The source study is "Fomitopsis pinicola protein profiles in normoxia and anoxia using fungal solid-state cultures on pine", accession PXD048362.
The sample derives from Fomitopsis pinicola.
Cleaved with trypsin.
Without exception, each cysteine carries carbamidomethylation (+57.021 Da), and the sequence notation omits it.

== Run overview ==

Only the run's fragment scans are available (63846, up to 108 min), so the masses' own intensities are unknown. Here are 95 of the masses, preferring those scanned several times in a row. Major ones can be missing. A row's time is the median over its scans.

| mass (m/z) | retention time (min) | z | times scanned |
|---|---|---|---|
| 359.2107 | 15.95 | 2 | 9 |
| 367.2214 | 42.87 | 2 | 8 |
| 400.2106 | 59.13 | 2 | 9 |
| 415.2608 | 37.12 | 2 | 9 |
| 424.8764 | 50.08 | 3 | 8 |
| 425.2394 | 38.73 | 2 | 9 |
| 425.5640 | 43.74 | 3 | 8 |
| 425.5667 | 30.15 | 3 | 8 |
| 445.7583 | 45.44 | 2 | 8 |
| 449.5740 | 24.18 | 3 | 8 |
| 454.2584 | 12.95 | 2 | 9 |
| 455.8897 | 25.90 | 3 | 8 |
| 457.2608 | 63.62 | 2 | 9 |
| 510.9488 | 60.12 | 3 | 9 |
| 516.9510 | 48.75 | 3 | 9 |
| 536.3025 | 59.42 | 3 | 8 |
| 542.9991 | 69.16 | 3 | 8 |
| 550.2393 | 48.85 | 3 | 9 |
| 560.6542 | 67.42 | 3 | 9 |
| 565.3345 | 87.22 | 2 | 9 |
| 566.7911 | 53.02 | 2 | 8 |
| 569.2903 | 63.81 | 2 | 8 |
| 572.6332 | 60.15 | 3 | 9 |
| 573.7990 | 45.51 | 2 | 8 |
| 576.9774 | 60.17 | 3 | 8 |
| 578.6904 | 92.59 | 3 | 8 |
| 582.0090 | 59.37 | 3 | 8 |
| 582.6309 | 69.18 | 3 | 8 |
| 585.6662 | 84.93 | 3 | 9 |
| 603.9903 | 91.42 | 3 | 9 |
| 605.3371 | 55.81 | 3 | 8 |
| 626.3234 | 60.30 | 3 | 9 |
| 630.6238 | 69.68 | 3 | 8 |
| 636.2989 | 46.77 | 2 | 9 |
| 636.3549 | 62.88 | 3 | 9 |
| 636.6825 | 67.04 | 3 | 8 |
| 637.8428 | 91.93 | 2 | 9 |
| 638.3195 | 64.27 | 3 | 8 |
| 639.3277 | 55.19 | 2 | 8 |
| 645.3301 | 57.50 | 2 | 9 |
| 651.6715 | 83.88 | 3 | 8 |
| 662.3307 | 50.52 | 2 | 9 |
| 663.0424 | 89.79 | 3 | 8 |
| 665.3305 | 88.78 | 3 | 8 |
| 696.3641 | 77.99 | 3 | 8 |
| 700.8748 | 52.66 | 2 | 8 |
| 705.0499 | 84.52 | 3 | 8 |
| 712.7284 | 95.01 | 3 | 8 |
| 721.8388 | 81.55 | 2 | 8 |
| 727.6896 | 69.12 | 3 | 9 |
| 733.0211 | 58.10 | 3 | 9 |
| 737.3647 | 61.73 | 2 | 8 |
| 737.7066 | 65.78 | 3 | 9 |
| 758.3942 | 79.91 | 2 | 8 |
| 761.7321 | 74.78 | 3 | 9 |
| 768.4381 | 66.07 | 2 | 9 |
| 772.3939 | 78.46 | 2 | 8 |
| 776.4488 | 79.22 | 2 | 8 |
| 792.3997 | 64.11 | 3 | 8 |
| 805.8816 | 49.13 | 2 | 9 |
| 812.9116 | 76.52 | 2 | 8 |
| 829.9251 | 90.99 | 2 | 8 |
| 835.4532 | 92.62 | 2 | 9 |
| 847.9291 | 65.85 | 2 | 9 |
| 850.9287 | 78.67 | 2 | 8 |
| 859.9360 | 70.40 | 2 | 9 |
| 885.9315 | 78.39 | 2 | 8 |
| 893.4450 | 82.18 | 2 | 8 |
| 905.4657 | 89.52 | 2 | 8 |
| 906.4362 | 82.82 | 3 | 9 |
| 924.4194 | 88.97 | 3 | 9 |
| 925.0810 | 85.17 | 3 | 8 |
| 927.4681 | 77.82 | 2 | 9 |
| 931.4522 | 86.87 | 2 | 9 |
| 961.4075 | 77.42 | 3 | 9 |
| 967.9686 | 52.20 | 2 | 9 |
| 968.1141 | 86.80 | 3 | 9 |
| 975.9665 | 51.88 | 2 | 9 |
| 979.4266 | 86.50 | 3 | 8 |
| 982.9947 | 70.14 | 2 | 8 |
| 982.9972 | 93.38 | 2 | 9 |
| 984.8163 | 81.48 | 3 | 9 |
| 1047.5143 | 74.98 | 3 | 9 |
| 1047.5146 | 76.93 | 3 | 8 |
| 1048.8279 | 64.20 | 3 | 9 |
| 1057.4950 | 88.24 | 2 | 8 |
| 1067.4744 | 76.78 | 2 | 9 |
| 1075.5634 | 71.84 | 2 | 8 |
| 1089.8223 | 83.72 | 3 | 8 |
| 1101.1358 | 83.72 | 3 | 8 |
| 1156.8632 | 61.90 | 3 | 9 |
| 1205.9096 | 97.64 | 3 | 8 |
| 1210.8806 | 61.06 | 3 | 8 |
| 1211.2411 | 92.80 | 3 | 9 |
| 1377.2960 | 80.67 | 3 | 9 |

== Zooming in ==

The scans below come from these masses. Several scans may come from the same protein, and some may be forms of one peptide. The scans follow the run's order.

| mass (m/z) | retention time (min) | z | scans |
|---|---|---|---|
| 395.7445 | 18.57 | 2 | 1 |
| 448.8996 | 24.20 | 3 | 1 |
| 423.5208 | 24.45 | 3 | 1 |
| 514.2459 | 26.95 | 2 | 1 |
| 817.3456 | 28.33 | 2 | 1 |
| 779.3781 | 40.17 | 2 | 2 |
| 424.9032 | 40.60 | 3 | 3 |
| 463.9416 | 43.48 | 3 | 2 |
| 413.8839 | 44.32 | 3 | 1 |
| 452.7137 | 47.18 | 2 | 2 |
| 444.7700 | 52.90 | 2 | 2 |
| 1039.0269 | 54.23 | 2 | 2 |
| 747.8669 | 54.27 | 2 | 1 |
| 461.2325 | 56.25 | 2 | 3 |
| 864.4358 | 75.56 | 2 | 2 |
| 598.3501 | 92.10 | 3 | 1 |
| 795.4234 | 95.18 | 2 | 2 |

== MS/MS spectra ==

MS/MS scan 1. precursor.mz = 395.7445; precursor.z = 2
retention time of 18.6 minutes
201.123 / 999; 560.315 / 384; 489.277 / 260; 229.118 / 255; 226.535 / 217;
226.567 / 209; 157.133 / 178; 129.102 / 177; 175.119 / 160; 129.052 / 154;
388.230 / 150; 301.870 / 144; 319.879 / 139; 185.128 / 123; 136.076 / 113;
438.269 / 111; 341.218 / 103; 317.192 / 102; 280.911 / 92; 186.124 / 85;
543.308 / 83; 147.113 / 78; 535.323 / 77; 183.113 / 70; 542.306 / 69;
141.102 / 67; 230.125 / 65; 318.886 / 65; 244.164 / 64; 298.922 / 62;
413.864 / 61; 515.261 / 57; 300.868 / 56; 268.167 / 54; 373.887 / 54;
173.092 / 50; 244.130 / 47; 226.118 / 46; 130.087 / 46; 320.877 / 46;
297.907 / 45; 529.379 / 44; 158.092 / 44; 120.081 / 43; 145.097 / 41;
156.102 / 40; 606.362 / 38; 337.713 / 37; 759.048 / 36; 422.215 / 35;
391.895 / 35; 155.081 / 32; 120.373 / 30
Ion assignments:
147.113: y1
244.164: y2
341.218: y3
438.269: y4
535.323: y5
268.167: y5²⁺
606.362: y6
185.128: b2
129.102: y1-H2O
130.087: y1-NH3
157.133: a2
ID: ALAPPPPK, 90%
From: Cytochrome c oxidase subunit IV (FOMPIDRAFT_1168649, S8FA08, Fomitopsis schrenkii)
Likely also present: DLATAAAR/2 at m/z 394.72, with y1 175.119, b2 229.118, y3 317.192, y4 388.230, y5 489.277, y6 560.315

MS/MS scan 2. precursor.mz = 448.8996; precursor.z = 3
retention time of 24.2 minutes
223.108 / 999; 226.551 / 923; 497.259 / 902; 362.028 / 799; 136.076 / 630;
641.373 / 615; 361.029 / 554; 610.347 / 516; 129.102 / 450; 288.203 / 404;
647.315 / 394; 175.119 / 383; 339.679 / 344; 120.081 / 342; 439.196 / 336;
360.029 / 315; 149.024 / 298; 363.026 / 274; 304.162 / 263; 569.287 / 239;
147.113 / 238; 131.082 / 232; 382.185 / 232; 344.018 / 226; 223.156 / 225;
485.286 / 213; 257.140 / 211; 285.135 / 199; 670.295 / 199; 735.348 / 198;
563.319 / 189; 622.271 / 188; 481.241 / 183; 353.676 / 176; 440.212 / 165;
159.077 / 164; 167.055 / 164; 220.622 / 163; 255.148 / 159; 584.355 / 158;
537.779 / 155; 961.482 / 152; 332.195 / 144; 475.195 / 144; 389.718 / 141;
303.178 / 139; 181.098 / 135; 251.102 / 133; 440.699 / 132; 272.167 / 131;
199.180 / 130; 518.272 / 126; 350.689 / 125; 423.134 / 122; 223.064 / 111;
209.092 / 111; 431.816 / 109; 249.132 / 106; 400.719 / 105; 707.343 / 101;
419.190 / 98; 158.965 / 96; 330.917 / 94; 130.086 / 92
Ion assignments:
175.119: y1
303.178: y2
220.622: y3²⁺
497.259: y4
249.132: y4²⁺
610.347: y5
475.195: b4
622.271: b5
735.348: b6
120.081: immonium F
ID: KACDFLLGHQR, 99%
From: Terpene cyclase/mutase family member (FOMPIDRAFT_1023482, S8FHP1, Fomitopsis schrenkii)
Likely also present: HFLNGHGVNVPR/3 at m/z 449.57, with b2 285.135, y4 485.286, b5 569.287, y5 584.355, y6 641.373

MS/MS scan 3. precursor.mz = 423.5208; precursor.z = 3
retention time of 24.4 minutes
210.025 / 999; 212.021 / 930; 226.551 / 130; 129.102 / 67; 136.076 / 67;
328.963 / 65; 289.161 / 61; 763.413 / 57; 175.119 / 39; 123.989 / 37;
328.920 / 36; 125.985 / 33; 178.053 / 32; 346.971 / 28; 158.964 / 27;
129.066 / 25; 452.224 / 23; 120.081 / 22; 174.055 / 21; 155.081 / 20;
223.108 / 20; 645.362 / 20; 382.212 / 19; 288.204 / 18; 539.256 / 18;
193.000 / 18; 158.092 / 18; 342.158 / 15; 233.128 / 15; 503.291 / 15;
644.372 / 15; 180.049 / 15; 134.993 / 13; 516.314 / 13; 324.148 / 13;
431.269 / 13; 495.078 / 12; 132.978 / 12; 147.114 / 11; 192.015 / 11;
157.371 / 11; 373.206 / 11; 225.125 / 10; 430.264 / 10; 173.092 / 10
Ion assignments:
175.119: y1
289.161: y3
452.224: y4
539.256: y5
342.158: b3
158.092: y1-NH3
324.148: b3-H2O
120.081: immonium F
136.076: immonium Y
ID: GFHMAGESYGGR, 90%
From: Carboxypeptidase (FOMPIDRAFT_1024590, S8FJR3, Fomitopsis schrenkii)

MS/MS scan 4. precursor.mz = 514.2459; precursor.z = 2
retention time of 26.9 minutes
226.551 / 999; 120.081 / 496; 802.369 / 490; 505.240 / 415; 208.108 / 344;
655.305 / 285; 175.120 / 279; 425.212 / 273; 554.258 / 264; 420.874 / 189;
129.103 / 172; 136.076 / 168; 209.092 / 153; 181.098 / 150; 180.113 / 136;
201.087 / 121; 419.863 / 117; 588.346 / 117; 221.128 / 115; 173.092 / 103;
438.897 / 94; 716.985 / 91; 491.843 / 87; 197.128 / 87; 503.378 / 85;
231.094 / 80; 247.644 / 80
Ion assignments:
175.120: y1
425.212: y3
554.258: y4
655.305: y5
802.369: y6
208.108: b2-H2O
209.092: b2-NH3
505.240: parent-H2O²⁺
120.081: immonium F
136.076: immonium Y
ID: QPFTEYSR, 99%
From: Terpene cyclase/mutase family member (FOMPIDRAFT_1023482, S8FHP1, Fomitopsis schrenkii)

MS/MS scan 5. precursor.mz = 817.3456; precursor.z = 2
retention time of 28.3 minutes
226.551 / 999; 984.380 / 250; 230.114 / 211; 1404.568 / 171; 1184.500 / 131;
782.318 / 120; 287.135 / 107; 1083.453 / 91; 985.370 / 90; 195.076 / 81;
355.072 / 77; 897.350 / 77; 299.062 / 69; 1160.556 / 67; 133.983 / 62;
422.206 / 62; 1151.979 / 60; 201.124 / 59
Ion assignments:
782.318: y7
897.350: y8
984.380: y9
1083.453: y10
1184.500: y11
1404.568: y13
230.114: b2
287.135: b3
201.124: internal-TV
ID: TQGYTVSDCTGEGMK, 99%
From: Terpene cyclase/mutase family member (FOMPIDRAFT_1023482, S8FHP1, Fomitopsis schrenkii)

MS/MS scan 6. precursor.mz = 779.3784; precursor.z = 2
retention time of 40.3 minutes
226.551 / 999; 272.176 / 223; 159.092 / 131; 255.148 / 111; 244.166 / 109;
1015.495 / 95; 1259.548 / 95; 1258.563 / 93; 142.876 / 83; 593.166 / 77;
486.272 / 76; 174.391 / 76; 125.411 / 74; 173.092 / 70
Ion assignments:
244.166: y2
486.272: y4
1015.495: y8
1258.563: y10
272.176: a2
159.092: immonium W
ID: WLDQCQIQQNPK, 90%
From: Terpene cyclase/mutase family member (FOMPIDRAFT_1023482, S8FHP1, Fomitopsis schrenkii)

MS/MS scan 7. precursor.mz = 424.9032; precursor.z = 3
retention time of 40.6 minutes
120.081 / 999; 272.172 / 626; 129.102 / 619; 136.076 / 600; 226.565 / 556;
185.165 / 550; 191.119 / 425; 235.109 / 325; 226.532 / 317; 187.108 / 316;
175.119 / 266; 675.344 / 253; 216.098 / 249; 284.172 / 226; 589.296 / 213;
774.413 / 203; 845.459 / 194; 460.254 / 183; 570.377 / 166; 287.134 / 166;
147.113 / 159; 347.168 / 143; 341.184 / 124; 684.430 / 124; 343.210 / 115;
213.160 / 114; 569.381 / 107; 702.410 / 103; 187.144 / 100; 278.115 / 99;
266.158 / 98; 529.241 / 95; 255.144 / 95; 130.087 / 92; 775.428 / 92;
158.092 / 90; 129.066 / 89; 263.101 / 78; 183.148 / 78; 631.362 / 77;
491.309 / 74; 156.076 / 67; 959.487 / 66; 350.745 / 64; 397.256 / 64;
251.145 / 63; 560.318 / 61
Ion assignments:
147.113: y1
284.172: y2
397.256: y3
560.318: y4
675.344: y5
774.413: y6
845.459: y7
959.487: y8
213.160: b2
129.102: y1-H2O
130.087: y1-NH3
266.158: y2-H2O
185.165: a2
287.134: internal-TNA
529.241: internal-DYLH
136.076: immonium Y
ID: VITNAVDYLHK, 99%
From: Terpene cyclase/mutase family member (FOMPIDRAFT_1023482, S8FHP1, Fomitopsis schrenkii)

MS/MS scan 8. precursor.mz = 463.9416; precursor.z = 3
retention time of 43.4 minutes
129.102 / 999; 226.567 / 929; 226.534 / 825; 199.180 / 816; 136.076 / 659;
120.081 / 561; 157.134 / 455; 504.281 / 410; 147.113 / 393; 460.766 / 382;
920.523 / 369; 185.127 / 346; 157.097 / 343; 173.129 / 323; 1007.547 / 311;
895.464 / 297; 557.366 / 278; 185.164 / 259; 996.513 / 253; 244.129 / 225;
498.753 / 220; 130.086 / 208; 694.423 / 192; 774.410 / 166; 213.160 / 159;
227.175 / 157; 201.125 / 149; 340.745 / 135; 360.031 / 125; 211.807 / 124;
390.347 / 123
Ion assignments:
147.113: y1
557.366: y5
694.423: y6
920.523: y8
460.766: y8²⁺
1007.547: y9
504.281: y9²⁺
227.175: b2
129.102: y1-H2O
130.086: y1-NH3
199.180: a2
244.129: internal-GVS
ID: ILGVSPEHPTLVK, 99%
From: Terpene cyclase/mutase family member (FOMPIDRAFT_1023482, S8FHP1, Fomitopsis schrenkii)

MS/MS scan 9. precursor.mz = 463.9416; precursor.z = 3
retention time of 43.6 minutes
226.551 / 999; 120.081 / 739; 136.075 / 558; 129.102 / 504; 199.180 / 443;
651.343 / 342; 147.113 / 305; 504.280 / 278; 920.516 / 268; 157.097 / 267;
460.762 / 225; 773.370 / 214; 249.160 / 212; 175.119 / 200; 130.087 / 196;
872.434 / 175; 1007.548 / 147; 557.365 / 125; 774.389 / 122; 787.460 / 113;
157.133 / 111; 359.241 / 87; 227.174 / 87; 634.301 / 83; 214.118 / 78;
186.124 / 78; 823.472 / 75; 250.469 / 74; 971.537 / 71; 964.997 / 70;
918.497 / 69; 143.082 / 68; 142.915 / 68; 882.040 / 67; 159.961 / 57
Same precursor as scan 8 and at about the same time. Recurring here: that scan's b2, y1, y5, y8, y8²⁺, y9 and y9²⁺.
Ion assignments:
147.113: y1
557.365: y5
823.472: y7
920.516: y8
460.762: y8²⁺
1007.548: y9
504.280: y9²⁺
227.174: b2
129.102: y1-H2O
130.087: y1-NH3
199.180: a2
ID: ILGVSPEHPTLVK, 99%
From: Terpene cyclase/mutase family member (FOMPIDRAFT_1023482, S8FHP1, Fomitopsis schrenkii)

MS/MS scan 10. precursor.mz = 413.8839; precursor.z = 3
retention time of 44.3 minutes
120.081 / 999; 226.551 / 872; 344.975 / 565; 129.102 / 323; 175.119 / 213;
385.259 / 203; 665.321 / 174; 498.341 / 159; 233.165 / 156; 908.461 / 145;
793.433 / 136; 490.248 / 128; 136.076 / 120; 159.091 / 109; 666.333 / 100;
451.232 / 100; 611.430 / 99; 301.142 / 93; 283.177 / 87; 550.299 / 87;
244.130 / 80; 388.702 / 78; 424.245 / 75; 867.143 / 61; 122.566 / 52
Ion assignments:
175.119: y1
451.232: y3
550.299: y4
665.321: y5
793.433: y6
908.461: y7
490.248: y8²⁺
388.702: y6-NH3²⁺
233.165: a2
244.130: internal-DK
120.081: immonium F
ID: FLADKDVFER, 99%
From: Cullin-domain-containing protein (DAEQUDRAFT_722086, A0A165T6G8, Daedalea quercina)

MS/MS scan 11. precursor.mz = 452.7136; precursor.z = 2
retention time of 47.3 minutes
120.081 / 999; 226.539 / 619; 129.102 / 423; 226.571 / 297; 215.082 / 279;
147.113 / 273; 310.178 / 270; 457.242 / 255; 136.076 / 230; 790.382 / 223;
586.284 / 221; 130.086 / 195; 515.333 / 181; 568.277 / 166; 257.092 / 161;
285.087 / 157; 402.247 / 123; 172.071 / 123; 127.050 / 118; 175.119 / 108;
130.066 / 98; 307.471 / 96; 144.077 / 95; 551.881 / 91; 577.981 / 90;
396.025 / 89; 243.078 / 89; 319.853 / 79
Ion assignments:
147.113: y1
310.178: y2
457.242: y3
586.284: y4
790.382: y6
172.071: b2
129.102: y1-H2O
130.086: y1-NH3
568.277: y4-H2O
144.077: a2
120.081: immonium F
136.076: immonium Y
ID: NGFEFYK, 99%
From: Terpene cyclase/mutase family member (FOMPIDRAFT_1023482, S8FHP1, Fomitopsis schrenkii)

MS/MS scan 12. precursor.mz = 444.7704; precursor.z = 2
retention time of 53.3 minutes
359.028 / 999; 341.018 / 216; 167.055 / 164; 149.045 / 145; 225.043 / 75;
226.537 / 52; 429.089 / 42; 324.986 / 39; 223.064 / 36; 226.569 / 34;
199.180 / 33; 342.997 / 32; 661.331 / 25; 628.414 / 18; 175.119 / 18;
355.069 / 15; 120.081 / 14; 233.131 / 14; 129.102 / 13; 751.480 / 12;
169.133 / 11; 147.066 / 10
Ion assignments:
175.119: y1
628.414: y5
233.131: a2
ID: M[Oxidation]LNLIIR, 65%; else M[Oxidation]INLIIR, 25%
Mass alone cannot separate the I and L versions.
From: Terpene cyclase/mutase family member (FOMPIDRAFT_1023482, S8FHP1, Fomitopsis schrenkii)

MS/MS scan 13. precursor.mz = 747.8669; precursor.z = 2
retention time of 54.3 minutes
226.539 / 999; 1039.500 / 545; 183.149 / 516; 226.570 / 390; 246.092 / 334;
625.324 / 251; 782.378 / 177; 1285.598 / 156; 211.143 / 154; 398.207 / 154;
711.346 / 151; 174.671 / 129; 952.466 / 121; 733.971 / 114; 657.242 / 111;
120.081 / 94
Ion assignments:
782.378: y8
952.466: y10
1039.500: y11
625.324: y13²⁺
246.092: b2
ID: MNPISGIASEGYAGK, 90%
From: Cytochrome c oxidase subunit IV (FOMPIDRAFT_1168649, S8FA08, Fomitopsis schrenkii)

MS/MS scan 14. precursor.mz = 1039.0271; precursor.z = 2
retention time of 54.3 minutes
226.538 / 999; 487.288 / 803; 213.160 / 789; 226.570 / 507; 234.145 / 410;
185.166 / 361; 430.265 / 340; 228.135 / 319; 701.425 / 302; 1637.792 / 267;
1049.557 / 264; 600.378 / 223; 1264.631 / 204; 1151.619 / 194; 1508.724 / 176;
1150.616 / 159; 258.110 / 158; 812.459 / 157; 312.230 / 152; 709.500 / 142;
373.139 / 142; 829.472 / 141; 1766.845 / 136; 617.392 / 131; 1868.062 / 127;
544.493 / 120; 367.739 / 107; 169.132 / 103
Ion assignments:
234.145: y2
430.265: y4
487.288: y5
600.378: y6
701.425: y7
829.472: y8
1049.557: y10
1150.616: y11
1264.631: y12
1508.724: y14
1637.792: y15
213.160: b2
312.230: b3
812.459: y8-NH3
185.166: a2
228.135: internal-VQ
258.110: internal-QE
373.139: internal-QED
1151.619: y11 isotope
ID: LVVQEDENTGYQTLGPVSK, 99%
From: Terpene cyclase/mutase family member (FOMPIDRAFT_1023482, S8FHP1, Fomitopsis schrenkii)

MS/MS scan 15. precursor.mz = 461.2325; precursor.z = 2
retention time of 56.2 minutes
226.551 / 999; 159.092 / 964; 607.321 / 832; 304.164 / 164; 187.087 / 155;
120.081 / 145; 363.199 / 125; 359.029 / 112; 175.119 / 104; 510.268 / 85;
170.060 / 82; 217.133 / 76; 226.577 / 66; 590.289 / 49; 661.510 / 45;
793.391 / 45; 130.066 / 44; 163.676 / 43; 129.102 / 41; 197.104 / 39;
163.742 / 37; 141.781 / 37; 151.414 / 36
Ion assignments:
175.119: y1
363.199: y3
510.268: y4
607.321: y5
304.164: y5²⁺
590.289: y5-NH3
120.081: immonium F
159.092: immonium W
ID: GAWPFSTR, 99%
From: Terpene cyclase/mutase family member (FOMPIDRAFT_1023482, S8FHP1, Fomitopsis schrenkii)

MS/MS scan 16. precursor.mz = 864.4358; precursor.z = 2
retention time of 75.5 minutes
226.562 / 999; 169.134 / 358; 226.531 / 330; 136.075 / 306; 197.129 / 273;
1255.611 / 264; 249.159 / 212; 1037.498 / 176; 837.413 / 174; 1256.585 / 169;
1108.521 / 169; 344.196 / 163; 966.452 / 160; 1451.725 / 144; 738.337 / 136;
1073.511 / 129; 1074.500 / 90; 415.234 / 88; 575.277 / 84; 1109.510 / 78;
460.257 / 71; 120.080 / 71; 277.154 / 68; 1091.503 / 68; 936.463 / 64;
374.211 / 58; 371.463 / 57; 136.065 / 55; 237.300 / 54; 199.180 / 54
Ion assignments:
460.257: y4
575.277: y5
738.337: y6
837.413: y7
966.452: y8
1037.498: y9
1108.521: y10
1255.611: y11
1451.725: y13
277.154: b2
374.211: b3
1091.503: y10-NH3
249.159: a2
169.134: internal-PV-CO
197.129: internal-PV
344.196: internal-PVF
415.234: internal-PVFA
120.080: immonium F
136.075: immonium Y
ID: YIPVFAAEVYDQNAK, 99%
From: Carboxypeptidase (FOMPIDRAFT_1024590, S8FJR3, Fomitopsis schrenkii)

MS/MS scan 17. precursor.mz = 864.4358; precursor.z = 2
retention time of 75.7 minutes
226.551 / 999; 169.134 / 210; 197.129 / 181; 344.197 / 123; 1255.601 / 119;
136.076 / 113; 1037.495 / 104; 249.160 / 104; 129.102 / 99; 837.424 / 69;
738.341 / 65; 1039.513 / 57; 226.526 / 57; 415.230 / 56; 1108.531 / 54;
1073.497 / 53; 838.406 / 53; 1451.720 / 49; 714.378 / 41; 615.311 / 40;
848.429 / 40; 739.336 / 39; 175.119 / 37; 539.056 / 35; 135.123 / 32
Same precursor as scan 16 and at about the same time. Recurring here: scan 16's y6, y9, y10, y11 and y13.
Ion assignments:
738.341: y6
1037.495: y9
1108.531: y10
1255.601: y11
1451.720: y13
129.102: y1-H2O
249.160: a2
344.197: internal-PVF
136.076: immonium Y
ID: YIPVFAAEVYDQNAK, 90%
From: Carboxypeptidase (FOMPIDRAFT_1024590, S8FJR3, Fomitopsis schrenkii)

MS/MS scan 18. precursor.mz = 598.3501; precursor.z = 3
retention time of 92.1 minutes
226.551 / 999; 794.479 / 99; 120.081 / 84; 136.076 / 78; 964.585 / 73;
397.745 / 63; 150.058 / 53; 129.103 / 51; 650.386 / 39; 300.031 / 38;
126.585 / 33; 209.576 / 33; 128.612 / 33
Ion assignments:
794.479: y7
397.745: y7²⁺
964.585: y9
129.103: y1-H2O
136.076: immonium Y
ID: YWLGLPVGLPDLPKPK, 60%; else none of these, 40%
From: Terpene cyclase/mutase family member (FOMPIDRAFT_1023482, S8FHP1, Fomitopsis schrenkii), if the peptide is right

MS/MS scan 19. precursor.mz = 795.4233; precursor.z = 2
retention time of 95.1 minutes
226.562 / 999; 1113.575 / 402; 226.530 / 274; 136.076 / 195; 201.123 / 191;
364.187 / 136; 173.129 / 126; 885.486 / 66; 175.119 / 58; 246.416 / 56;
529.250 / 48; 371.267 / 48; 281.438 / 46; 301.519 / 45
Ion assignments:
175.119: y1
885.486: y7
1113.575: y9
201.123: b2
364.187: b3
173.129: a2
136.076: immonium Y
ID: TVYIPMSYLYALR, 65%; else TVYIPMSYLYAIR, 25%
Mass alone cannot separate the I and L versions.
From: Terpene cyclase/mutase family member (FOMPIDRAFT_1023482, S8FHP1, Fomitopsis schrenkii)

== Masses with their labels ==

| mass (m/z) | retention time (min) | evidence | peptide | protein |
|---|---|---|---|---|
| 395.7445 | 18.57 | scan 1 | ALAPPPPK | Cytochrome c oxidase subunit IV (S8FA08) |
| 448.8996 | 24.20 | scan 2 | KACDFLLGHQR | Terpene cyclase/mutase family member (S8FHP1) |
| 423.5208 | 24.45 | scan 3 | GFHMAGESYGGR | Carboxypeptidase (S8FJR3) |
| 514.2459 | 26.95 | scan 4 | QPFTEYSR | Terpene cyclase/mutase family member (S8FHP1) |
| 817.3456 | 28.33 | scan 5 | TQGYTVSDCTGEGMK | Terpene cyclase/mutase family member (S8FHP1) |
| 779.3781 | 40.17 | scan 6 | WLDQCQIQQNPK | Terpene cyclase/mutase family member (S8FHP1) |
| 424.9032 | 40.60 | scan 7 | VITNAVDYLHK | Terpene cyclase/mutase family member (S8FHP1) |
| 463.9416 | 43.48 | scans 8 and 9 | ILGVSPEHPTLVK | Terpene cyclase/mutase family member (S8FHP1) |
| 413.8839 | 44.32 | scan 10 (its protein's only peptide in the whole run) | FLADKDVFER | Cullin-domain-containing protein (A0A165T6G8) (rests on one peptide) |
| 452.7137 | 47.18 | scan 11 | NGFEFYK | Terpene cyclase/mutase family member (S8FHP1) |
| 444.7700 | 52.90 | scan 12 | M[Oxidation]LNLIIR (I or L uncertain) | Terpene cyclase/mutase family member (S8FHP1) |
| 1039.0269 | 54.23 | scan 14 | LVVQEDENTGYQTLGPVSK | Terpene cyclase/mutase family member (S8FHP1) |
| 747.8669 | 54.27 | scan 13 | MNPISGIASEGYAGK | Cytochrome c oxidase subunit IV (S8FA08) |
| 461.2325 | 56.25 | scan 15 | GAWPFSTR | Terpene cyclase/mutase family member (S8FHP1) |
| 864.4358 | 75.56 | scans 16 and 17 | YIPVFAAEVYDQNAK | Carboxypeptidase (S8FJR3) |
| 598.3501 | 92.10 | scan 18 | YWLGLPVGLPDLPKPK (uncertain) | Terpene cyclase/mutase family member (S8FHP1), if the peptide is right |
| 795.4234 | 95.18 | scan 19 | TVYIPMSYLYALR (I or L uncertain) | Terpene cyclase/mutase family member (S8FHP1) |

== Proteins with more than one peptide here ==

- Scans 1 and 13: 2 peptides of Cytochrome c oxidase subunit IV (FOMPIDRAFT_1168649, S8FA08, Fomitopsis schrenkii). These scans cover residues 128-135 and 154-168 of its 174 residues.
- Scans 2, 4, 5, 6, 7, 8, 9, 11, 12, 14, 15 and 19: 11 peptides of Terpene cyclase/mutase family member (FOMPIDRAFT_1023482, S8FHP1, Fomitopsis schrenkii). These scans cover residues 17-24, 80-86, 165-177, 237-249, 324-349, 419-430, 442-464, 561-571 and 613-623 of its 748 residues. Scan 18 may belong here too.
- Scans 3, 16 and 17: 2 peptides of Carboxypeptidase (FOMPIDRAFT_1024590, S8FJR3, Fomitopsis schrenkii). These scans cover residues 208-234 of its 502 residues.